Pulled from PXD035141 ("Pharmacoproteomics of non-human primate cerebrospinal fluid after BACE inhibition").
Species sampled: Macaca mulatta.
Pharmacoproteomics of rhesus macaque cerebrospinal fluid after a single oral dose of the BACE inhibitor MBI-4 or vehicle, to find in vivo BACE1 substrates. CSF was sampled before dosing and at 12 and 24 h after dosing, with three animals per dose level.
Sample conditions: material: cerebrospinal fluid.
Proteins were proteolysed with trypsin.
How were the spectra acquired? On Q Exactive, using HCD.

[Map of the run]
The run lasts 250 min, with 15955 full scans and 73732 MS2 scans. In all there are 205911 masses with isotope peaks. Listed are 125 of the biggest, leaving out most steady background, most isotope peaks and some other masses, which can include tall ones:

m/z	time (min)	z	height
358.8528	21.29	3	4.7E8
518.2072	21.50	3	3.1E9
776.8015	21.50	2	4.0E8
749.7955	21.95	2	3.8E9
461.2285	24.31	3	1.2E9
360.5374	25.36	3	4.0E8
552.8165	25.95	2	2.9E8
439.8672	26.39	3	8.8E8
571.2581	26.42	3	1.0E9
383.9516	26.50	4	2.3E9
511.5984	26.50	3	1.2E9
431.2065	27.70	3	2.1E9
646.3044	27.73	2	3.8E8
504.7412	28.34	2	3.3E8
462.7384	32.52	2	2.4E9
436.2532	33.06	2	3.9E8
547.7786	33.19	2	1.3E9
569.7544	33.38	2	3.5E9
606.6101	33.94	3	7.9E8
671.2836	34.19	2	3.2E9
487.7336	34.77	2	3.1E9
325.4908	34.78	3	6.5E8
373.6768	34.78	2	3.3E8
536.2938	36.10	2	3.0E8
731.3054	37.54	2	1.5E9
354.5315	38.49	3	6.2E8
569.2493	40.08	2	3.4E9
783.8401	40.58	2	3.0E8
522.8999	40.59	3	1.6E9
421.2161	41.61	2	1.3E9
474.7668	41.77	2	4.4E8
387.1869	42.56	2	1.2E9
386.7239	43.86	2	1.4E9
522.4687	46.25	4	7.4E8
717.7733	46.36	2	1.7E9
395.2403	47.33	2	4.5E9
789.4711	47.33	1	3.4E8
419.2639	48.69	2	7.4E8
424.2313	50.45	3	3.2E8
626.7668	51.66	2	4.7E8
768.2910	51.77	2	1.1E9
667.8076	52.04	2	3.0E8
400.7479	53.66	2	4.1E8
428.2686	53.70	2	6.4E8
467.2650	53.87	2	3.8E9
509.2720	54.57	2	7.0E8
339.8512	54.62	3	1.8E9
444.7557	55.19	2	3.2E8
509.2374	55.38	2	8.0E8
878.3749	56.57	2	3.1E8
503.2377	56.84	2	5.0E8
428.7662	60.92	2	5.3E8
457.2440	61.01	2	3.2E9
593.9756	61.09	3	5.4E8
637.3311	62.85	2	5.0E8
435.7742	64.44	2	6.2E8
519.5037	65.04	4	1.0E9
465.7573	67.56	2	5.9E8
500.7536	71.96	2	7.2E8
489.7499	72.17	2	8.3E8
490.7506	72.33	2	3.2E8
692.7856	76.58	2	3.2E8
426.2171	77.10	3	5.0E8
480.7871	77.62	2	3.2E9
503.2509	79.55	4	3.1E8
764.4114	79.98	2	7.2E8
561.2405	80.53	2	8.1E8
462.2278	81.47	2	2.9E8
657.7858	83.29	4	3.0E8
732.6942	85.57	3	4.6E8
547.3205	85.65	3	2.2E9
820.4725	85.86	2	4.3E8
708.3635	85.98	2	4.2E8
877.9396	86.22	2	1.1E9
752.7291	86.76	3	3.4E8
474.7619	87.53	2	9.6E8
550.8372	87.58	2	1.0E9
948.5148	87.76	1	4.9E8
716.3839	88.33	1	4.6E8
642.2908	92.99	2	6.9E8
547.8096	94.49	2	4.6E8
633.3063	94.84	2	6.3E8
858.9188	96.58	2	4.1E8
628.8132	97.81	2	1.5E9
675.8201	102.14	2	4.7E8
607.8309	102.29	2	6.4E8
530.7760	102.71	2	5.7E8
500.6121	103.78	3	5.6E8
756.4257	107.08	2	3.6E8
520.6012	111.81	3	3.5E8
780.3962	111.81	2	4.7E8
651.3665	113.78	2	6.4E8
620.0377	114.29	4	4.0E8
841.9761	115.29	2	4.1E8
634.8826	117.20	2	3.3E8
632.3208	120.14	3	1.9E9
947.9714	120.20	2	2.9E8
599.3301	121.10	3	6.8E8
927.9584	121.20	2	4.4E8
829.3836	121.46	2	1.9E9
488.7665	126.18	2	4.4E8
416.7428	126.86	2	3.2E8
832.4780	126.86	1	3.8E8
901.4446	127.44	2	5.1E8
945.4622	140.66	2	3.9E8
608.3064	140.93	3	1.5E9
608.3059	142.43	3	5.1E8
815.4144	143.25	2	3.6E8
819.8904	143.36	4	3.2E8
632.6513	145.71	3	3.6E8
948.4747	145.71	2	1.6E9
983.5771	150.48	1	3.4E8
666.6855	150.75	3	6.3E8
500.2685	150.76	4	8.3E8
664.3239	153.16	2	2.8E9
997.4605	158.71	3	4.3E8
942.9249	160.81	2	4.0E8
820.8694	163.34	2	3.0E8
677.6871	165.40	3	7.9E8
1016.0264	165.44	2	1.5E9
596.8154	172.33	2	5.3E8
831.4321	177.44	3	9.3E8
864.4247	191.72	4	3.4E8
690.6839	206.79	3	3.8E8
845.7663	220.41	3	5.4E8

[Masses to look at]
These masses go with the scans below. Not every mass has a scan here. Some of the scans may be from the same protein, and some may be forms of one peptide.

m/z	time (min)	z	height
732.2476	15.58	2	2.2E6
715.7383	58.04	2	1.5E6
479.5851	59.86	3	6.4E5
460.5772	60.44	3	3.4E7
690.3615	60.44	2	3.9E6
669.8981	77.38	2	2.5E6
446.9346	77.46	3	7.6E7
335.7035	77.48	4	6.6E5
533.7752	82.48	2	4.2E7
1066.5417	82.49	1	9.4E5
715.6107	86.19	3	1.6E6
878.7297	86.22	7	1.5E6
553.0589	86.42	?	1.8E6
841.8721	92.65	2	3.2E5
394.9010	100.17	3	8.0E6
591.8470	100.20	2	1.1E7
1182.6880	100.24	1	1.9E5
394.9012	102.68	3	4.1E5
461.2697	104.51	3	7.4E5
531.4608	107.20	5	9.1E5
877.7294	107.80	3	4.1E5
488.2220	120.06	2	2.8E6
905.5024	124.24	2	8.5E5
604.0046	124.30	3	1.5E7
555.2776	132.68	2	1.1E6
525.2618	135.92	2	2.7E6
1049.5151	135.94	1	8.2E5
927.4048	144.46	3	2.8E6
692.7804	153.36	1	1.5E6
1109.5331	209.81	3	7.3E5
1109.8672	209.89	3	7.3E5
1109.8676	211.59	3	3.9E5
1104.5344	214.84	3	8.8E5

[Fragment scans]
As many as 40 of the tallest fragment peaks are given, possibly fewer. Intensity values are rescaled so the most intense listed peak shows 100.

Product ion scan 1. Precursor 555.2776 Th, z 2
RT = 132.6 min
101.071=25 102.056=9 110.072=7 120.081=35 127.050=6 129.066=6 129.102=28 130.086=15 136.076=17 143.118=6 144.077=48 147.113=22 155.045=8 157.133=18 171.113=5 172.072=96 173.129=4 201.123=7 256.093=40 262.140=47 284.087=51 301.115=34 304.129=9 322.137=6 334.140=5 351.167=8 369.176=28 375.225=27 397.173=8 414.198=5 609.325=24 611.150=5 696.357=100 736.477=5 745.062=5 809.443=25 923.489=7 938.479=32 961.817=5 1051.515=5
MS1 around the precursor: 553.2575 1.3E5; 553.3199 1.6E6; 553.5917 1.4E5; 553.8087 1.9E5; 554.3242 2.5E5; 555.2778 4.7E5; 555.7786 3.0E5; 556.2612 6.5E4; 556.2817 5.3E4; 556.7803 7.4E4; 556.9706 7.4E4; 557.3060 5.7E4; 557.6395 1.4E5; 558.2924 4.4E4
Explained peaks: [(101.071, "Imm-Q"), (102.056, "Imm-E"), (120.081, "Imm-F"), (129.102, "y1-H2O"), (130.086, "y1-NH3"), (144.077, "a1"), (147.113, "y1"), (172.072, "b1"), (173.129, "internal LS-CO"), (201.123, "internal LS"), (262.140, "y2"), (284.087, "b2-NH3"), (301.115, "b2"), (304.129, "internal SSF-H2O"), (322.137, "internal SSF"), (375.225, "y3"), (397.173, "b3-NH3"), (414.198, "b3"), (609.325, "y5"), (696.357, "y6"), (809.443, "y7"), (938.479, "y8")]
Best candidate: [Carbamyl]-QELSSFIDK
P(correct): 0.75

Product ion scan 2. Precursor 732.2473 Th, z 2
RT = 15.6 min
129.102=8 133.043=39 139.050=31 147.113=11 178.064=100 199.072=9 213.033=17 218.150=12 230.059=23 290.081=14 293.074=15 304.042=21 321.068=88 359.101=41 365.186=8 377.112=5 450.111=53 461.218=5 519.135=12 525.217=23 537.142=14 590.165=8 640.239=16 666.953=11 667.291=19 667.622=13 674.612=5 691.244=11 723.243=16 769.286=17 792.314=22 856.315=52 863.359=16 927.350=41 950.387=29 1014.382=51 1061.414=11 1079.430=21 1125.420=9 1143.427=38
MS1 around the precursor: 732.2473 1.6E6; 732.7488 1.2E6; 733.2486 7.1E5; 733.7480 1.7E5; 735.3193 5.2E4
Explained peaks: [(129.102, "y1-H2O"), (133.043, "a1"), (147.113, "y1"), (218.150, "y2"), (290.081, "internal C[Carbamidomethyl]E"), (293.074, "a2"), (321.068, "b2"), (359.101, "internal C[Carbamidomethyl]ES-H2O"), (365.186, "y3"), (377.112, "internal C[Carbamidomethyl]ES"), (450.111, "b3"), (461.218, "y4-CH4SO"), (519.135, "b4-H2O"), (525.217, "y4"), (537.142, "b4"), (590.165, "b5-H2O"), (640.239, "y5"), (723.243, "parent-H2O^2+"), (769.286, "y6"), (792.314, "y7-CH4SO"), (856.315, "y7"), (863.359, "y8-CH4SO"), (927.350, "y8"), (950.387, "y9-CH4SO"), (1014.382, "y9"), (1079.430, "y10-CH4SO"), (1125.420, "y10-H2O"), (1143.427, "y10")]
Best candidate: C[Carbamidomethyl]C[Carbamidomethyl]ESASEDC[Carbamidomethyl]M[Oxidation]AK
P(correct): 0.99

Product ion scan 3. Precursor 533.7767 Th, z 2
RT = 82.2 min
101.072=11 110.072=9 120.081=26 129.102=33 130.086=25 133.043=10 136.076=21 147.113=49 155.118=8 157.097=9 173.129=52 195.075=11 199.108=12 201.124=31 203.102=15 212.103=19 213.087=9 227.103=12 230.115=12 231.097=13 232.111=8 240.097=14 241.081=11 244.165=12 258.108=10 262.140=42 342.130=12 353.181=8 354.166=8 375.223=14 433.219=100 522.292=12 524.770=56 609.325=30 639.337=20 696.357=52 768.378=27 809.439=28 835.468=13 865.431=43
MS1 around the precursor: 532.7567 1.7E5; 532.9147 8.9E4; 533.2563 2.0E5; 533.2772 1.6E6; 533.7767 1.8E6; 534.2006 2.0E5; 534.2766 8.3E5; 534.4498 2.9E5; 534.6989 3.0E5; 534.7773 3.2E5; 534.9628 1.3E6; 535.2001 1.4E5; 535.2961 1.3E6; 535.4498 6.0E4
Explained peaks: [(101.072, "a1"), (120.081, "Imm-F"), (129.102, "y1-H2O"), (130.086, "y1-NH3"), (147.113, "y1"), (173.129, "internal LS-CO"), (201.124, "internal LS"), (230.115, "a2"), (240.097, "b2-H2O"), (241.081, "b2-NH3"), (258.108, "b2"), (262.140, "y2"), (353.181, "b3-H2O"), (354.166, "b3-NH3"), (375.223, "y3"), (522.292, "y4"), (524.770, "parent-H2O^2+"), (609.325, "y5"), (696.357, "y6"), (809.439, "y7")]
Best candidate: QELSSFIDK
P(correct): 0.99

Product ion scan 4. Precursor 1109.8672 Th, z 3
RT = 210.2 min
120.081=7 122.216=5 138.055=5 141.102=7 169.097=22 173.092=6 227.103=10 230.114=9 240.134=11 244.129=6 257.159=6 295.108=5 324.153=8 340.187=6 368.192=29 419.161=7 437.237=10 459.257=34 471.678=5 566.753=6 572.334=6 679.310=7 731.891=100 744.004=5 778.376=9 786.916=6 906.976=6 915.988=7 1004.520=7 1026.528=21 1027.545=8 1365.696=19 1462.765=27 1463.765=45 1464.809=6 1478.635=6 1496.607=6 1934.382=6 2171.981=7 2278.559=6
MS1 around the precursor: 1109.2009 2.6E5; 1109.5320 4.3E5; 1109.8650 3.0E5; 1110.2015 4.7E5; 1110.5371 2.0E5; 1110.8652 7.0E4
Explained peaks: [(120.081, "Imm-F"), (141.102, "internal PA-CO"), (169.097, "internal PA"), (173.092, "b2"), (227.103, "internal PE"), (240.134, "internal PAA"), (244.129, "y2-NH3"), (295.108, "internal FM[Oxidation]"), (324.153, "internal PPE"), (340.187, "internal PEL"), (368.192, "internal PAAQ"), (419.161, "b4"), (437.237, "internal PPEL"), (459.257, "y4"), (572.334, "y5"), (679.310, "b6"), (731.891, "y13^2+"), (778.376, "b7"), (786.916, "y14-H2O^2+"), (906.976, "y17-NH3^2+"), (1026.528, "y9"), (1462.765, "y13"), (1463.765, "y13 iso1"), (1478.635, "b12-H2O"), (1496.607, "b12")]
Best candidate: TAMDIFVC[Carbamidomethyl]TYFM[Oxidation]PAAQPPELPEVELPTNK picked at isotope +2
P(correct): 0.85

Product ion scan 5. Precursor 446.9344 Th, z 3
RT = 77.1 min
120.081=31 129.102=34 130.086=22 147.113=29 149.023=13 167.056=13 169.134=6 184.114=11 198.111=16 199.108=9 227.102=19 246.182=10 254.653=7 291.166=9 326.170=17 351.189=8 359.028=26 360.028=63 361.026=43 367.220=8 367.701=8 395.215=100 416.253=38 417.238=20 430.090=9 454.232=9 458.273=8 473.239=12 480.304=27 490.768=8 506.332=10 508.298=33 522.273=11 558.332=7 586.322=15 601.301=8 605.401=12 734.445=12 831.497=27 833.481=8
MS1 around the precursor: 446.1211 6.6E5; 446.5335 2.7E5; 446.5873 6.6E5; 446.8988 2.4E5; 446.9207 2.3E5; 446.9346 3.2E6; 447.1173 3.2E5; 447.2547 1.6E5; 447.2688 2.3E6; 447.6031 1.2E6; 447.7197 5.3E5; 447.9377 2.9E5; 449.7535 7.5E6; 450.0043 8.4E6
Explained peaks: [(120.081, "Imm-F"), (129.102, "y1-H2O"), (130.086, "y1-NH3"), (147.113, "y1"), (198.111, "b3^2+"), (199.108, "internal PE-CO"), (227.102, "internal PE"), (246.182, "y2"), (254.653, "b4^2+"), (326.170, "internal PEV"), (367.220, "a3"), (367.701, "b6^2+"), (395.215, "b3"), (416.253, "y7^2+"), (417.238, "b7^2+"), (473.239, "internal PEVF"), (480.304, "a4"), (490.768, "b8^2+"), (506.332, "y4"), (508.298, "b4"), (586.322, "internal PEVFL"), (605.401, "y5"), (734.445, "y6"), (831.497, "y7")]
Best candidate: RTHLPEVFLVK
P(correct): 0.99

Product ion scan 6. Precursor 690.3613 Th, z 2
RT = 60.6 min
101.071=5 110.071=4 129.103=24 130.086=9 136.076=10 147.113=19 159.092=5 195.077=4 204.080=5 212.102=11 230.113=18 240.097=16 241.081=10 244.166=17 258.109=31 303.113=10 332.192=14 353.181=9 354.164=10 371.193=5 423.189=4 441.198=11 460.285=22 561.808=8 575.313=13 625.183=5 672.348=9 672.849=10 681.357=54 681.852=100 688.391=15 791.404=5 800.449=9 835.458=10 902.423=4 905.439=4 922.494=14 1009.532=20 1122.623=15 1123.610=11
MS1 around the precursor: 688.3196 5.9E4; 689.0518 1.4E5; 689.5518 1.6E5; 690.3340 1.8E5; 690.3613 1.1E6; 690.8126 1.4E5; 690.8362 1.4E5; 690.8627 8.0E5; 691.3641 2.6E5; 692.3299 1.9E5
Against scan 3, this peptide measures about 313.17 Da heavier. The peaks in common include that scan's b2 and y1. Moved by the same mass: that scan's y2 to 575.313 (y5 here), y3 to 688.391 (y6 here), y4 to 835.458 (y7 here), y5 to 922.494 (y8 here), y6 to 1009.532 (y9 here).
Explained peaks: [(101.071, "a1"), (129.103, "y1-H2O"), (130.086, "y1-NH3"), (147.113, "y1"), (230.113, "a2"), (240.097, "b2-H2O"), (241.081, "b2-NH3"), (258.109, "b2"), (332.192, "y3"), (353.181, "b3-H2O"), (354.164, "b3-NH3"), (371.193, "b3"), (441.198, "b4-NH3"), (460.285, "y4"), (561.808, "y10^2+"), (575.313, "y5"), (681.357, "parent-H2O^2+"), (681.852, "parent-NH3^2+"), (688.391, "y6"), (835.458, "y7"), (902.423, "b8-H2O"), (922.494, "y8"), (1009.532, "y9"), (1122.623, "y10")]
Best candidate: QELSSFIDKGQK
P(correct): 0.99

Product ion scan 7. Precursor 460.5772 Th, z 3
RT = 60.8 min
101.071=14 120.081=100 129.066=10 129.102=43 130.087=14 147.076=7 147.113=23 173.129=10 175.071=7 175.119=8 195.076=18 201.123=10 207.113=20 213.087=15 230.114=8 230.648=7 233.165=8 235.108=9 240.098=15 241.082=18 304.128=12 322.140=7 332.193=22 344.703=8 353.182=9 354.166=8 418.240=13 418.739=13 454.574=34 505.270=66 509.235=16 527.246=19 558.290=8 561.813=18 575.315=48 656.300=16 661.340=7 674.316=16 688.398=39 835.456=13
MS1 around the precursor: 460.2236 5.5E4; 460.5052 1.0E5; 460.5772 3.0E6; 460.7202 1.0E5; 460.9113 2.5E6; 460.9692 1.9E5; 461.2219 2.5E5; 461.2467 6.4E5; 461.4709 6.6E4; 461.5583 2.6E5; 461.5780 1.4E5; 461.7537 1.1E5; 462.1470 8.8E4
Same neutral mass as scan 6, at another charge and at about the same time. Recurring here: that scan's y1, y3, y5, y6 and y10^2+.
Explained peaks: [(101.071, "a1"), (120.081, "Imm-F"), (129.102, "y1-H2O"), (130.087, "y1-NH3"), (147.076, "internal SS-CO"), (147.113, "y1"), (173.129, "internal LS-CO"), (175.071, "internal SS"), (201.123, "internal LS"), (207.113, "internal SF-CO"), (230.114, "a2"), (230.648, "y4^2+"), (235.108, "internal SF"), (240.098, "b2-H2O"), (241.082, "b2-NH3"), (304.128, "internal SSF-H2O"), (322.140, "internal SSF"), (332.193, "y3"), (344.703, "y6^2+"), (353.182, "b3-H2O"), (354.166, "b3-NH3"), (418.240, "y7^2+"), (418.739, "y7^2+ iso1"), (454.574, "parent-H2O^3+"), (505.270, "y9^2+"), (527.246, "b5-H2O"), (558.290, "y5-NH3"), (561.813, "y10^2+"), (575.315, "y5"), (674.316, "b6-H2O"), (688.398, "y6")]
Best candidate: QELSSFIDKGQK
P(correct): 0.99

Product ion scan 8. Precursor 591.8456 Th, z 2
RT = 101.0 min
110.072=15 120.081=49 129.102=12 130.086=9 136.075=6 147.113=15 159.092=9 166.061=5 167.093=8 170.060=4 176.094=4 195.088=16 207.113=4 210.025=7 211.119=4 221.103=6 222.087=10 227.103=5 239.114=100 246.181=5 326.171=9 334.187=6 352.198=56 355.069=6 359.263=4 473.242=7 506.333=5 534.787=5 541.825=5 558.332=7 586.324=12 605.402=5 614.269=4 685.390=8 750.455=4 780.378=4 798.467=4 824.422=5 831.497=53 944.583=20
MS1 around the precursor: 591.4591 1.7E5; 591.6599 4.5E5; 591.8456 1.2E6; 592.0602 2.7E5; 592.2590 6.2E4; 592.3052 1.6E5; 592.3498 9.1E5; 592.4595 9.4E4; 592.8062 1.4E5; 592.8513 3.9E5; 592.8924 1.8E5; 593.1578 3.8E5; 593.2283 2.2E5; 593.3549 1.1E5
Compared with scan 5, this peptide measures about 156.10 Da lighter. The peaks in common include scan 5's y1, y2, y4, y5 and y7. Shifted by that mass: scan 5's b3 to 239.114 (b2 here), b4 to 352.198 (b3 here).
Explained peaks: [(110.072, "Imm-H"), (120.081, "Imm-F"), (129.102, "y1-H2O"), (130.086, "y1-NH3"), (147.113, "y1"), (211.119, "a2"), (221.103, "b2-H2O"), (227.103, "internal PE"), (239.114, "b2"), (246.181, "y2"), (326.171, "internal PEV"), (334.187, "b3-H2O"), (352.198, "b3"), (359.263, "y3"), (473.242, "internal PEVF"), (506.333, "y4"), (586.324, "internal PEVFL"), (605.402, "y5"), (685.390, "internal PEVFLV"), (824.422, "b7"), (831.497, "y7"), (944.583, "y8")]
Best candidate: THLPEVFLVK
P(correct): 0.99

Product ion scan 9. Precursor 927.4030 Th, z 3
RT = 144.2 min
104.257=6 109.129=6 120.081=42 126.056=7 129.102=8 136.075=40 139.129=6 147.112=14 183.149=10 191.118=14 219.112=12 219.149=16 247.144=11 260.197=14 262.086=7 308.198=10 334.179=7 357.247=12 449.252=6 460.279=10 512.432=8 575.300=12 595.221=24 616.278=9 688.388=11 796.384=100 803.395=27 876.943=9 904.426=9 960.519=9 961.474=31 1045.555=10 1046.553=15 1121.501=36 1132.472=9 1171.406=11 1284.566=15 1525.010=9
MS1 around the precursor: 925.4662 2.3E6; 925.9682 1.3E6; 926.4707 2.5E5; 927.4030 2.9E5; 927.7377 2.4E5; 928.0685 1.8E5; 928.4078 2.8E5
Explained peaks: [(120.081, "Imm-F"), (129.102, "y1-H2O"), (136.075, "Imm-Y"), (147.112, "y1"), (191.118, "a2"), (219.112, "b2"), (260.197, "y2"), (308.198, "internal PPL"), (460.279, "y4"), (575.300, "y5"), (688.388, "y6"), (796.384, "y14^2+"), (961.474, "y9"), (1121.501, "y10"), (1171.406, "b10-H2O"), (1284.566, "y11")]
Best candidate: FASNC[Carbamidomethyl]C[Carbamidomethyl]FTNSPPLYC[Carbamidomethyl]GSEIDAELK
P(correct): 0.90

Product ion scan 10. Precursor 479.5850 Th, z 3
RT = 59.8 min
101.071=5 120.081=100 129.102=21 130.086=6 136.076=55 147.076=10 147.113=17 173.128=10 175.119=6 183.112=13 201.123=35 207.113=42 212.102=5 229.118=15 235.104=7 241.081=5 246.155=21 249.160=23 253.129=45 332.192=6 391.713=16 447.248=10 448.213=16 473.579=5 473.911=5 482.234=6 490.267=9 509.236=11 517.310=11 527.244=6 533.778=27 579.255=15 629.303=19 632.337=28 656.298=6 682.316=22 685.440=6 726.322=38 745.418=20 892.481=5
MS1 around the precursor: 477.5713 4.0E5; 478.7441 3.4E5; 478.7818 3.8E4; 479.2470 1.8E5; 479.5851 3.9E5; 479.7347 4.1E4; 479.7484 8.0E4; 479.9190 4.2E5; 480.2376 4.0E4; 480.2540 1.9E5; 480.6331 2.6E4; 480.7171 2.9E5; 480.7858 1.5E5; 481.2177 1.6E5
Against scan 7, this peptide measures about 57.02 Da heavier. Recurring here: that scan's y1 and y3. Moved by the same mass, divided by the ion's charge: scan 7's y5 to 632.337, y6 to 745.418, y9^2+ to 533.778.
Explained peaks: [(101.071, "a1"), (120.081, "Imm-F"), (129.102, "y1-H2O"), (130.086, "y1-NH3"), (147.113, "y1"), (241.081, "b2-NH3"), (332.192, "y3"), (473.579, "parent-H2O^3+"), (473.911, "parent-NH3^3+"), (490.267, "y8^2+"), (517.310, "y4"), (527.244, "b5-H2O"), (533.778, "y9^2+"), (632.337, "y5"), (745.418, "y6"), (892.481, "y7")]
Best candidate: QELSSFIDK[Carbamidomethyl]GQK
P(correct): 0.75

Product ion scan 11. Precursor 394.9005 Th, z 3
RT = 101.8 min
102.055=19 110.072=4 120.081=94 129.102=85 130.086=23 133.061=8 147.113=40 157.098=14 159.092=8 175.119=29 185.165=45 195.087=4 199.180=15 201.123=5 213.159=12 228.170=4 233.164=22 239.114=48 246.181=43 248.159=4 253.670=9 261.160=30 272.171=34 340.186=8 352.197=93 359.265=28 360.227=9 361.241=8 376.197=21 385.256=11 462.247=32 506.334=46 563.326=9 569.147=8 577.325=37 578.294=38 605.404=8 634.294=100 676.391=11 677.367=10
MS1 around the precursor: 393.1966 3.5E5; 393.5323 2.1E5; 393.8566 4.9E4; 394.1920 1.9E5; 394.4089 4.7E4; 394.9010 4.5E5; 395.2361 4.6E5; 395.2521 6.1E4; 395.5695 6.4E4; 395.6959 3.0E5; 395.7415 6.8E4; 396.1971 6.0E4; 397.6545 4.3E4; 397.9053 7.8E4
Same neutral mass as scan 8, in a different charge state. Recurring here: scan 8's b2, b3, y1, y2, y3, y4 and y5.
Explained peaks: [(102.055, "Imm-E"), (110.072, "Imm-H"), (120.081, "Imm-F"), (129.102, "y1-H2O"), (130.086, "y1-NH3"), (147.113, "y1"), (185.165, "internal LV-CO"), (213.159, "internal LV"), (228.170, "y2-H2O"), (233.164, "internal FL-CO"), (239.114, "b2"), (246.181, "y2"), (253.670, "y4^2+"), (261.160, "internal FL"), (340.186, "internal LPE"), (352.197, "b3"), (359.265, "y3"), (360.227, "internal VFL"), (506.334, "y4"), (578.294, "b5"), (605.404, "y5"), (677.367, "b6")]
Best candidate: THLPEVFLVK
P(correct): 0.99

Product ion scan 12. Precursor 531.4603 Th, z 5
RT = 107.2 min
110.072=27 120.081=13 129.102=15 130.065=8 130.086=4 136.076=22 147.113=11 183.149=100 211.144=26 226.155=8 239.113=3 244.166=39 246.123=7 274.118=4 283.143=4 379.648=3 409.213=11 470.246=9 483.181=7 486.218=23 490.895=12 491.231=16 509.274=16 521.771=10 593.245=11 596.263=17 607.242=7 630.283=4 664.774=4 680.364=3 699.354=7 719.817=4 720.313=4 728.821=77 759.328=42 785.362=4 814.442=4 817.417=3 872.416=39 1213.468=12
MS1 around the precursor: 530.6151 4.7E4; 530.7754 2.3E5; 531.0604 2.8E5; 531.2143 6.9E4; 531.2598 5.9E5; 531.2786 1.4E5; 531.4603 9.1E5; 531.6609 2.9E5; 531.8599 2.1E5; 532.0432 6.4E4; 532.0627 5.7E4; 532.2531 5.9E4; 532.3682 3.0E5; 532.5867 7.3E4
Explained peaks: [(110.072, "Imm-H"), (120.081, "Imm-F"), (129.102, "y1-H2O"), (130.086, "y1-NH3"), (136.076, "Imm-Y"), (147.113, "y1"), (183.149, "internal IP-CO"), (211.144, "internal IP"), (226.155, "y2-H2O"), (239.113, "b2"), (244.166, "y2"), (483.181, "b4"), (486.218, "y12^3+"), (596.263, "b5"), (699.354, "y6"), (719.817, "y12-H2O^2+"), (720.313, "y12-NH3^2+"), (728.821, "y12^2+"), (759.328, "b6"), (785.362, "y13^2+"), (872.416, "b7")]
Best candidate: THEDLYIIPIPNC[Carbamidomethyl]DRN[Deamidated]GNFHPK picked at isotope +2
P(correct): 0.85
Alternatives: THEDLYIIPIPN[Deamidated]C[Carbamidomethyl]DRNGNFHPK picked at isotope +2 (confidence 0.05)

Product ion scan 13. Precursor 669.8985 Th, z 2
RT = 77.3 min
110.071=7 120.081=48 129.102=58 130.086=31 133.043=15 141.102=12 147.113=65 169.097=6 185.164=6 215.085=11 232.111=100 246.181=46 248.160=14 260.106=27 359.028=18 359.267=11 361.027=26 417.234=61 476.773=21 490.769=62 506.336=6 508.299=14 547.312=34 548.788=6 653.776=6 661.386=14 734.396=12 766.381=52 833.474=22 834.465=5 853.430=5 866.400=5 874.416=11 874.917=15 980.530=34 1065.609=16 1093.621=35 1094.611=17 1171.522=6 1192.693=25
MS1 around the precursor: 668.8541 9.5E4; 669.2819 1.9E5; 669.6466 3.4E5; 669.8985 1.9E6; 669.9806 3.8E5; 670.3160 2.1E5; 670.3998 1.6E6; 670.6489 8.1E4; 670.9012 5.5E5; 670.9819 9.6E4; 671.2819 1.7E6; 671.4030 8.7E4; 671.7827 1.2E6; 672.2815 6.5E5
The same neutral mass as scan 5, in a different charge state and at about the same time. Shared peaks include scan 5's b4, b7^2+, b8^2+, y1, y2 and y4.
Explained peaks: [(110.071, "Imm-H"), (120.081, "Imm-F"), (129.102, "y1-H2O"), (130.086, "y1-NH3"), (147.113, "y1"), (246.181, "y2"), (359.267, "y3"), (417.234, "b7^2+"), (490.769, "b8^2+"), (506.336, "y4"), (508.299, "b4"), (547.312, "b9^2+"), (661.386, "parent-NH3^2+"), (734.396, "b6"), (833.474, "b7"), (980.530, "b8"), (1093.621, "b9"), (1192.693, "b10")]
Best candidate: RTHLPEVFLVK
P(correct): 0.99

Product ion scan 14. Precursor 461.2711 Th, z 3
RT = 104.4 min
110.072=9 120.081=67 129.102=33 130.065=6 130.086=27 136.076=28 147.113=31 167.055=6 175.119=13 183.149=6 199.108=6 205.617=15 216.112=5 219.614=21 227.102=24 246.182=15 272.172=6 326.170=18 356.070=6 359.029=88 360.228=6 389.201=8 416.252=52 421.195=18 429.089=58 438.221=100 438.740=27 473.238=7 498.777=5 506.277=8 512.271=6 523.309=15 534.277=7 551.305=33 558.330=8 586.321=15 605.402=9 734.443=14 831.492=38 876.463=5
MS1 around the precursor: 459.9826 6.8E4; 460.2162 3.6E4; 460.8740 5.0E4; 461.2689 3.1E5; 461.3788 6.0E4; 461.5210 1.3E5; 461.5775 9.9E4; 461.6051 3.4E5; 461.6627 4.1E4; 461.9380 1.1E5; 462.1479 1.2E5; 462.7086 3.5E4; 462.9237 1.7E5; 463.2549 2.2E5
Relative to scan 13, this peptide measures about 43.01 Da heavier. The peaks in common include scan 13's y1 and y2. Shifted by that mass, divided by the ion's charge: scan 13's b4 to 551.305, b7 to 876.463, b7^2+ to 438.740, b8^2+ to 512.271.
Explained peaks: [(110.072, "Imm-H"), (120.081, "Imm-F"), (129.102, "y1-H2O"), (130.086, "y1-NH3"), (147.113, "y1"), (199.108, "internal PE-CO"), (219.614, "b3^2+"), (227.102, "internal PE"), (246.182, "y2"), (326.170, "internal PEV"), (360.228, "internal VFL"), (389.201, "b6^2+"), (416.252, "y7^2+"), (421.195, "b3-NH3"), (438.221, "b3"), (438.740, "b7^2+"), (473.238, "internal PEVF"), (512.271, "b8^2+"), (523.309, "a4"), (534.277, "b4-NH3"), (551.305, "b4"), (586.321, "internal PEVFL"), (605.402, "y5"), (734.443, "y6"), (831.492, "y7"), (876.463, "b7")]
Best candidate: [Carbamyl]-RTHLPEVFLVK
P(correct): 0.75

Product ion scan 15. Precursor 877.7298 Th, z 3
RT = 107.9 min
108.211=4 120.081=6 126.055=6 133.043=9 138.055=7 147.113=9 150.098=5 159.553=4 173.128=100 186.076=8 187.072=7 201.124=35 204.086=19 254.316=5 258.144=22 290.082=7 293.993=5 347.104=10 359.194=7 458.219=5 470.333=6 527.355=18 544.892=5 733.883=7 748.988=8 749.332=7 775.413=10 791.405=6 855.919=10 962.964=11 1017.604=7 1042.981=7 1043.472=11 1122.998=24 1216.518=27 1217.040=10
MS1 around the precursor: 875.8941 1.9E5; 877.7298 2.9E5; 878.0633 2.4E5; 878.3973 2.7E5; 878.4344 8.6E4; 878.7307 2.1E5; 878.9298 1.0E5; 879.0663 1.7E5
Explained peaks: [(120.081, "Imm-F"), (133.043, "Imm-C(cam)"), (147.113, "y1"), (173.128, "a2"), (187.072, "internal GE"), (201.124, "b2"), (258.144, "b3"), (290.082, "internal EC[Carbamidomethyl]"), (347.104, "internal GEC[Carbamidomethyl]"), (470.333, "y4"), (527.355, "y5"), (733.883, "y13^2+"), (791.405, "y14^2+"), (855.919, "y15^2+"), (962.964, "y17^2+"), (1017.604, "y9"), (1042.981, "y18^2+"), (1122.998, "y19^2+")]
Best candidate: SLGEC[Carbamidomethyl]C[Carbamidomethyl]DVEDSTTC[Carbamidomethyl]FNTKGPLLK
P(correct): 0.99

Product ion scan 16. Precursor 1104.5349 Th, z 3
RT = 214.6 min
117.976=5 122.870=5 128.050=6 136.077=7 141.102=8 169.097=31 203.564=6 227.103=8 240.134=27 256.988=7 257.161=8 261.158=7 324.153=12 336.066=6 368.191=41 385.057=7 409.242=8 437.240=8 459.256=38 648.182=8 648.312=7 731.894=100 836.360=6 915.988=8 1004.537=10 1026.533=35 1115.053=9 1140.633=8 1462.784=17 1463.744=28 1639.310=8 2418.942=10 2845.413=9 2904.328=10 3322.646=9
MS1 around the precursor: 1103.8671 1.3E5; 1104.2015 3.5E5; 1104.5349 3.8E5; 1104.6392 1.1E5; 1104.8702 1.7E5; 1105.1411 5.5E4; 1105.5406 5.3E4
Explained peaks: [(136.077, "Imm-Y"), (240.134, "internal PAA"), (261.158, "y2"), (324.153, "internal PPE"), (368.191, "internal PAAQ"), (437.240, "internal PPEL"), (459.256, "y4"), (731.894, "y13^2+"), (1462.784, "y13")]
Best candidate: TAMDIFVC[Carbamidomethyl]TYFMPAAQPPELPEVELPTNK picked at isotope +2
P(correct): 0.55

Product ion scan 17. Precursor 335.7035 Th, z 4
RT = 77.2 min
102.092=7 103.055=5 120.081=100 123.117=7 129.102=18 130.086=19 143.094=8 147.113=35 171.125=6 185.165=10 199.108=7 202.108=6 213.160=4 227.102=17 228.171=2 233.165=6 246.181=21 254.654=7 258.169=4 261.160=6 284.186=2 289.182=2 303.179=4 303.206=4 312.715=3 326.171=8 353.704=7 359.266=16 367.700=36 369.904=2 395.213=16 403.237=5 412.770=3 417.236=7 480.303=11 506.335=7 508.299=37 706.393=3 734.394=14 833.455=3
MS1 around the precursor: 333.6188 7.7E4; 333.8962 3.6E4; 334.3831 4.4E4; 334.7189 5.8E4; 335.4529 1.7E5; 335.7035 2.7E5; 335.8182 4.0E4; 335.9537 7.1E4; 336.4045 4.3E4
Explained peaks: [(120.081, "Imm-F"), (129.102, "y1-H2O"), (130.086, "y1-NH3"), (147.113, "y1"), (185.165, "internal LV-CO"), (199.108, "internal PE-CO"), (213.160, "internal LV"), (227.102, "internal PE"), (228.171, "y2-H2O"), (233.165, "internal FL-CO"), (246.181, "y2"), (254.654, "b4^2+"), (261.160, "internal FL"), (303.179, "b5^2+"), (303.206, "y5^2+"), (326.171, "internal PEV"), (359.266, "y3"), (367.700, "b6^2+"), (395.213, "b3"), (417.236, "b7^2+"), (480.303, "a4"), (506.335, "y4"), (508.299, "b4"), (734.394, "b6"), (833.455, "b7")]
Best candidate: RTHLPEVFLVK picked at isotope +1
P(correct): 0.99

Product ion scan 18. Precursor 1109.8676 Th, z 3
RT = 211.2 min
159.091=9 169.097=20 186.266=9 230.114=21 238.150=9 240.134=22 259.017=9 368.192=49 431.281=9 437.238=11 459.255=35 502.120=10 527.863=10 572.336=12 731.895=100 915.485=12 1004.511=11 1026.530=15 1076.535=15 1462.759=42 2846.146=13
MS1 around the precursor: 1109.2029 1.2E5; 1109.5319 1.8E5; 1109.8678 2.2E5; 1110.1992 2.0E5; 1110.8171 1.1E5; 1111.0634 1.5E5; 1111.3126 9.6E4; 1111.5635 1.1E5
Explained peaks: [(169.097, "internal PA"), (240.134, "internal PAA"), (368.192, "internal PAAQ"), (437.238, "internal PPEL"), (459.255, "y4"), (572.336, "y5"), (731.895, "y13^2+"), (915.485, "y17^2+"), (1026.530, "y9"), (1462.759, "y13")]
Best candidate: TAM[Oxidation]DIFVC[Carbamidomethyl]TYFMPAAQPPELPEVELPTNK picked at isotope +2
P(correct): 0.35
Alternatives: TAMDIFVC[Carbamidomethyl]TYFM[Oxidation]PAAQPPELPEVELPTNK picked at isotope +2 (confidence 0.25)
Localization is not certain.

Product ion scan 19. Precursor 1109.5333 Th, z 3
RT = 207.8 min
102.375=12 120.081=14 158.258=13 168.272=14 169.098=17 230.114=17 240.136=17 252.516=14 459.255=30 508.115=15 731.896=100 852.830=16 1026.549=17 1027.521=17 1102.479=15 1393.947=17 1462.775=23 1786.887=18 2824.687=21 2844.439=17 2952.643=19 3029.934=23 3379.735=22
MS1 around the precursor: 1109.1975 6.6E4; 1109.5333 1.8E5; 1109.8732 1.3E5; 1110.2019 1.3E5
Explained peaks: [(120.081, "Imm-F"), (240.136, "internal PAA"), (459.255, "y4"), (731.896, "y13^2+"), (1026.549, "y9"), (1462.775, "y13")]
Best candidate: TAM[Oxidation]DIFVC[Carbamidomethyl]TYFMPAAQPPELPEVELPTNK picked at isotope +1
P(correct): 0.30
Alternatives: TAMDIFVC[Carbamidomethyl]TYFM[Oxidation]PAAQPPELPEVELPTNK picked at isotope +1 (confidence 0.30)
Localization is not certain.

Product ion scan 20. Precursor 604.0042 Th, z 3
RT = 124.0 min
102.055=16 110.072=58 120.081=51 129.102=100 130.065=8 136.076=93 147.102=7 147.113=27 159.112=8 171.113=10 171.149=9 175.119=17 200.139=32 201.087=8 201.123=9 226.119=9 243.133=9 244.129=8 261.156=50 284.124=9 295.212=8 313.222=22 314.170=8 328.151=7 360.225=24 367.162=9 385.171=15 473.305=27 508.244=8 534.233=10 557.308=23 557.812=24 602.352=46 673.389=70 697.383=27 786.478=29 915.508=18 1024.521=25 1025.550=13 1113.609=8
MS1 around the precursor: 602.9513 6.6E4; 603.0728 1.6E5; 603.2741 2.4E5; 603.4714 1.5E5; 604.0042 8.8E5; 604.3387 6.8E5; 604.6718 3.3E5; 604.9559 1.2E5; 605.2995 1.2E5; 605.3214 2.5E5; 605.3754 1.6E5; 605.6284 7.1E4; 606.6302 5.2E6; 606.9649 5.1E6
Explained peaks: [(102.055, "Imm-E"), (129.102, "y1-H2O"), (147.113, "y1"), (200.139, "b2"), (201.087, "internal AE"), (243.133, "internal EL"), (244.129, "y2-NH3"), (261.156, "y2"), (284.124, "internal PDA"), (295.212, "b3-H2O"), (313.222, "b3"), (314.170, "internal ELA"), (328.151, "internal PTE"), (360.225, "y3"), (385.171, "internal PDAT"), (473.305, "y4"), (557.308, "y10^2+"), (557.812, "y10^2+ iso1"), (602.352, "y5"), (673.389, "y6"), (697.383, "b7"), (786.478, "y7"), (915.508, "y8"), (1024.521, "b10"), (1113.609, "y10")]
Best candidate: AKLPDATPTELAELVNK
P(correct): 0.99

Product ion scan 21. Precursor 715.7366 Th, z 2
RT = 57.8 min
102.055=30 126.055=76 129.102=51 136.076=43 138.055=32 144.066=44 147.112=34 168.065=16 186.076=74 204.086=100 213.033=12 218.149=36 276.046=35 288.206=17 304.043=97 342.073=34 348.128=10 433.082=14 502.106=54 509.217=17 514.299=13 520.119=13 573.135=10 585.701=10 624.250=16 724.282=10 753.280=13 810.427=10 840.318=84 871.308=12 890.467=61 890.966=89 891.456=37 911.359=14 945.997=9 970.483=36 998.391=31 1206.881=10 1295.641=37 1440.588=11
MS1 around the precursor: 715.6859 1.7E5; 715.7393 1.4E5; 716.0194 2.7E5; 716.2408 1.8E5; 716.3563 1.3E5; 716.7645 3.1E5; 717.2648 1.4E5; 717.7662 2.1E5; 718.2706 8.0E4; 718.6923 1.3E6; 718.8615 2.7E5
Explained peaks: [(102.055, "Imm-E"), (129.102, "y1-H2O"), (147.112, "y1"), (218.149, "y2"), (276.046, "a2"), (304.043, "b2"), (433.082, "b3"), (502.106, "b4-H2O"), (509.217, "y4"), (520.119, "b4"), (573.135, "b5-H2O"), (624.250, "y5"), (753.280, "y6"), (840.318, "y7"), (911.359, "y8"), (998.391, "y9")]
Best candidate: C[Pyro-carbamidomethyl]C[Carbamidomethyl]ESASEDC[Carbamidomethyl]MAK
P(correct): 0.90

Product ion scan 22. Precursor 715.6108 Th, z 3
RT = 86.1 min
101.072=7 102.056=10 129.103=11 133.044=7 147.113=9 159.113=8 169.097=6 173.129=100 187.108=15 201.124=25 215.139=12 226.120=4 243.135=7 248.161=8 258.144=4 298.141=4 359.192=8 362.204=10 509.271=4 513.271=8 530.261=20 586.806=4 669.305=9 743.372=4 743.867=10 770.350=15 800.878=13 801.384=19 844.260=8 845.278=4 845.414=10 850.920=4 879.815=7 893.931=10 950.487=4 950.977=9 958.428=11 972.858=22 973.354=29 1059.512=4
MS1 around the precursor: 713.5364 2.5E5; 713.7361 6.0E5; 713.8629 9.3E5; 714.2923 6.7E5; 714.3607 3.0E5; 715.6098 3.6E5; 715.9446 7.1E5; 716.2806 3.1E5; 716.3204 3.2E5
Against scan 15, the neutral mass is about 486.36 Da lighter. The peaks in common include scan 15's b2, b3 and y1. Shifted by that mass, divided by the ion's charge: scan 15's y19^2+ to 879.815 (y14^2+ here).
Explained peaks: [(102.056, "Imm-E"), (129.103, "y1-H2O"), (133.044, "Imm-C(cam)"), (147.113, "y1"), (173.129, "a2"), (201.124, "b2"), (248.161, "y2"), (258.144, "b3"), (362.204, "y3"), (509.271, "y4"), (669.305, "y5"), (770.350, "y6"), (844.260, "b7"), (879.815, "y14^2+"), (958.428, "y8"), (972.858, "y16^2+"), (973.354, "y16^2+ iso1")]
Best candidate: SLGEC[Carbamidomethyl]C[Carbamidomethyl]DVEDSTTC[Carbamidomethyl]FNTK + a sodium ion in place of a proton (+21.982 Da) (site open)
P(correct): 0.90

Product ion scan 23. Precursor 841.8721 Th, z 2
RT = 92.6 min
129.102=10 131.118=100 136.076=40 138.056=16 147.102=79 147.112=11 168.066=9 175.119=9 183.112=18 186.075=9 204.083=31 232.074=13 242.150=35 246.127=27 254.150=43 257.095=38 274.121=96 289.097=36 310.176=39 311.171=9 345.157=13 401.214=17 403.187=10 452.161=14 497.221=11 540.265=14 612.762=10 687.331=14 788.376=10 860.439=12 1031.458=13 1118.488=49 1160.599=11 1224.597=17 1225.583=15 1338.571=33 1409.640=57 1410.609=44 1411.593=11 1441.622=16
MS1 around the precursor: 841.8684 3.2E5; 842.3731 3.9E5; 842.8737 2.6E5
Explained peaks: [(129.102, "y1-H2O"), (136.076, "Imm-Y"), (147.112, "y1"), (246.127, "a2"), (274.121, "b2"), (310.176, "y2"), (345.157, "b3"), (540.265, "y4"), (687.331, "y5"), (788.376, "y6"), (1031.458, "y8"), (1118.488, "y9"), (1338.571, "y11"), (1409.640, "y12")]
Best candidate: LC[Carbamidomethyl]AGYSENTFTEYK
P(correct): 0.99

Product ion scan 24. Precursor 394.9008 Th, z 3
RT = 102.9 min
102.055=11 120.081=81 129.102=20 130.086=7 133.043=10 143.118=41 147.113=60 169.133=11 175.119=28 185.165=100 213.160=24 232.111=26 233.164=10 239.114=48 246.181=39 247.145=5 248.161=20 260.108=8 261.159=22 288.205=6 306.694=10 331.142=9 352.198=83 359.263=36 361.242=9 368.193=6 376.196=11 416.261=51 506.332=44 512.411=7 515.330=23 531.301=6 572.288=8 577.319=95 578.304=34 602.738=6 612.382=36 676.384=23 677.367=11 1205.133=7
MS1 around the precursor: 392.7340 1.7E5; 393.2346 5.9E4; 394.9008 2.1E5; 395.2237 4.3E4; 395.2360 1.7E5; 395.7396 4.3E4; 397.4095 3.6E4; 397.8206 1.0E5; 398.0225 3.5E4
Same precursor as scan 11. Recurring here: scan 11's b2, b3, b6, y1, y2, y3 and y4.
Explained peaks: [(102.055, "Imm-E"), (120.081, "Imm-F"), (129.102, "y1-H2O"), (130.086, "y1-NH3"), (147.113, "y1"), (185.165, "internal LV-CO"), (213.160, "internal LV"), (233.164, "internal FL-CO"), (239.114, "b2"), (246.181, "y2"), (247.145, "internal VF"), (261.159, "internal FL"), (352.198, "b3"), (359.263, "y3"), (506.332, "y4"), (677.367, "b6")]
Best candidate: THLPEVFLVK
P(correct): 0.99

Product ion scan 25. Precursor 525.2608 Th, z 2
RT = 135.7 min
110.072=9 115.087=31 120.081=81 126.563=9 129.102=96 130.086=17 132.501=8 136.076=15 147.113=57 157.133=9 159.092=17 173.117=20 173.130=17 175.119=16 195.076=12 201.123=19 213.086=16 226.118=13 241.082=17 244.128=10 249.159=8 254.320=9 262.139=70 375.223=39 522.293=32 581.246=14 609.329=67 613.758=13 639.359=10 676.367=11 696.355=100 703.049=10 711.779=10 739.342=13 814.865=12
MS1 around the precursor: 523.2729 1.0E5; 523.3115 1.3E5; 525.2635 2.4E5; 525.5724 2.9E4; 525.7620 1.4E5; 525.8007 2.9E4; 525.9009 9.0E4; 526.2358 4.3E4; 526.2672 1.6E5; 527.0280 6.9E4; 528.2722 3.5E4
Against scan 3, the neutral mass is about 17.03 Da lighter. Shared peaks include that scan's y1, y2, y3, y4, y5 and y6. Moved by the same mass: that scan's b2 to 241.082.
Explained peaks: [(120.081, "Imm-F"), (129.102, "y1-H2O"), (130.086, "y1-NH3"), (147.113, "y1"), (173.130, "internal LS-CO"), (201.123, "internal LS"), (213.086, "a2"), (241.082, "b2"), (244.128, "y2-H2O"), (262.139, "y2"), (375.223, "y3"), (522.293, "y4"), (609.329, "y5"), (696.355, "y6")]
Best candidate: [Gln->pyro-Glu]-QELSSFIDK
P(correct): 0.99

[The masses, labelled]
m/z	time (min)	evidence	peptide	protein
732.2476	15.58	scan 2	C[Carbamidomethyl]C[Carbamidomethyl]ESASEDC[Carbamidomethyl]M[Oxidation]AK	Vitamin D-binding protein (G7MT44)
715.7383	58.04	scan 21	C[Pyro-carbamidomethyl]C[Carbamidomethyl]ESASEDC[Carbamidomethyl]MAK	Vitamin D-binding protein (G7MT44)
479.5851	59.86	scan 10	QELSSFIDK[Carbamidomethyl]GQK (uncertain)	Vitamin D-binding protein (G7MT44), if the peptide is right
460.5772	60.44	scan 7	QELSSFIDKGQK	Vitamin D-binding protein (G7MT44)
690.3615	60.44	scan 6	QELSSFIDKGQK	Vitamin D-binding protein (G7MT44)
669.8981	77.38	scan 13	RTHLPEVFLVK	Vitamin D-binding protein (G7MT44)
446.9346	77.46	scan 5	RTHLPEVFLVK	Vitamin D-binding protein (G7MT44)
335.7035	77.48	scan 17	RTHLPEVFLVK picked at isotope +1	Vitamin D-binding protein (G7MT44)
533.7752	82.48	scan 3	QELSSFIDK	Vitamin D-binding protein (G7MT44)
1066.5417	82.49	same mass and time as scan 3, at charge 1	QELSSFIDK	Vitamin D-binding protein (G7MT44)
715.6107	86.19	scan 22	SLGEC[Carbamidomethyl]C[Carbamidomethyl]DVEDSTTC[Carbamidomethyl]FNTK plus a sodium ion in place of a proton (+21.982 Da), site not determined	Vitamin D-binding protein (G7MT44)
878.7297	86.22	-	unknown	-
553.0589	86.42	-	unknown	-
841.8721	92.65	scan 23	LC[Carbamidomethyl]AGYSENTFTEYK	Vitamin D-binding protein (G7MT44)
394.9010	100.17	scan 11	THLPEVFLVK	Vitamin D-binding protein (G7MT44)
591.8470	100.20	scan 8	THLPEVFLVK	Vitamin D-binding protein (G7MT44)
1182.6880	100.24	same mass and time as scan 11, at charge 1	THLPEVFLVK	Vitamin D-binding protein (G7MT44)
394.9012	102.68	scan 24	THLPEVFLVK	Vitamin D-binding protein (G7MT44)
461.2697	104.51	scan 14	[Carbamyl]-RTHLPEVFLVK (uncertain)	Vitamin D-binding protein (G7MT44), if the peptide is right
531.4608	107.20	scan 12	THEDLYIIPIPNC[Carbamidomethyl]DRN[Deamidated]GNFHPK picked at isotope +2	IGFBP4
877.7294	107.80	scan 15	SLGEC[Carbamidomethyl]C[Carbamidomethyl]DVEDSTTC[Carbamidomethyl]FNTKGPLLK	Vitamin D-binding protein (G7MT44)
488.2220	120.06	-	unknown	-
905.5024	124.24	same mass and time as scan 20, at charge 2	AKLPDATPTELAELVNK	Vitamin D-binding protein (G7MT44)
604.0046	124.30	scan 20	AKLPDATPTELAELVNK	Vitamin D-binding protein (G7MT44)
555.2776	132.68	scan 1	[Carbamyl]-QELSSFIDK (uncertain)	Vitamin D-binding protein (G7MT44), if the peptide is right
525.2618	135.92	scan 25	[Gln->pyro-Glu]-QELSSFIDK	Vitamin D-binding protein (G7MT44)
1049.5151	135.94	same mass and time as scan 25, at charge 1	[Gln->pyro-Glu]-QELSSFIDK	Vitamin D-binding protein (G7MT44)
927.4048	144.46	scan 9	FASNC[Carbamidomethyl]C[Carbamidomethyl]FTNSPPLYC[Carbamidomethyl]GSEIDAELK	Vitamin D-binding protein (G7MT44)
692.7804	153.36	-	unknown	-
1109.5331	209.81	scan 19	TAM[Oxidation]DIFVC[Carbamidomethyl]TYFMPAAQPPELPEVELPTNK picked at isotope +1 (only a guess)	Vitamin D-binding protein (G7MT44), if the peptide is right
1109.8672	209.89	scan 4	TAMDIFVC[Carbamidomethyl]TYFM[Oxidation]PAAQPPELPEVELPTNK picked at isotope +2	Vitamin D-binding protein (G7MT44)
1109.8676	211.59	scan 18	TAM[Oxidation]DIFVC[Carbamidomethyl]TYFMPAAQPPELPEVELPTNK picked at isotope +2 (only a guess)	Vitamin D-binding protein (G7MT44), if the peptide is right
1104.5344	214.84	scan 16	TAMDIFVC[Carbamidomethyl]TYFMPAAQPPELPEVELPTNK picked at isotope +2 (uncertain)	Vitamin D-binding protein (G7MT44), if the peptide is right

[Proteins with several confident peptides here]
- Scans 2, 3, 4, 5, 6, 7, 8, 9, 11, 13, 15, 17, 20, 21, 22, 23, 24 and 25: 11 peptides of Vitamin D-binding protein (GC, G7MT44). These scans cover residues 281-292, 320-348, 369-379, 387-435, 444-460 and 464-487 of its 490 residues. Scans 1, 10, 14, 16, 18 and 19 may belong here too.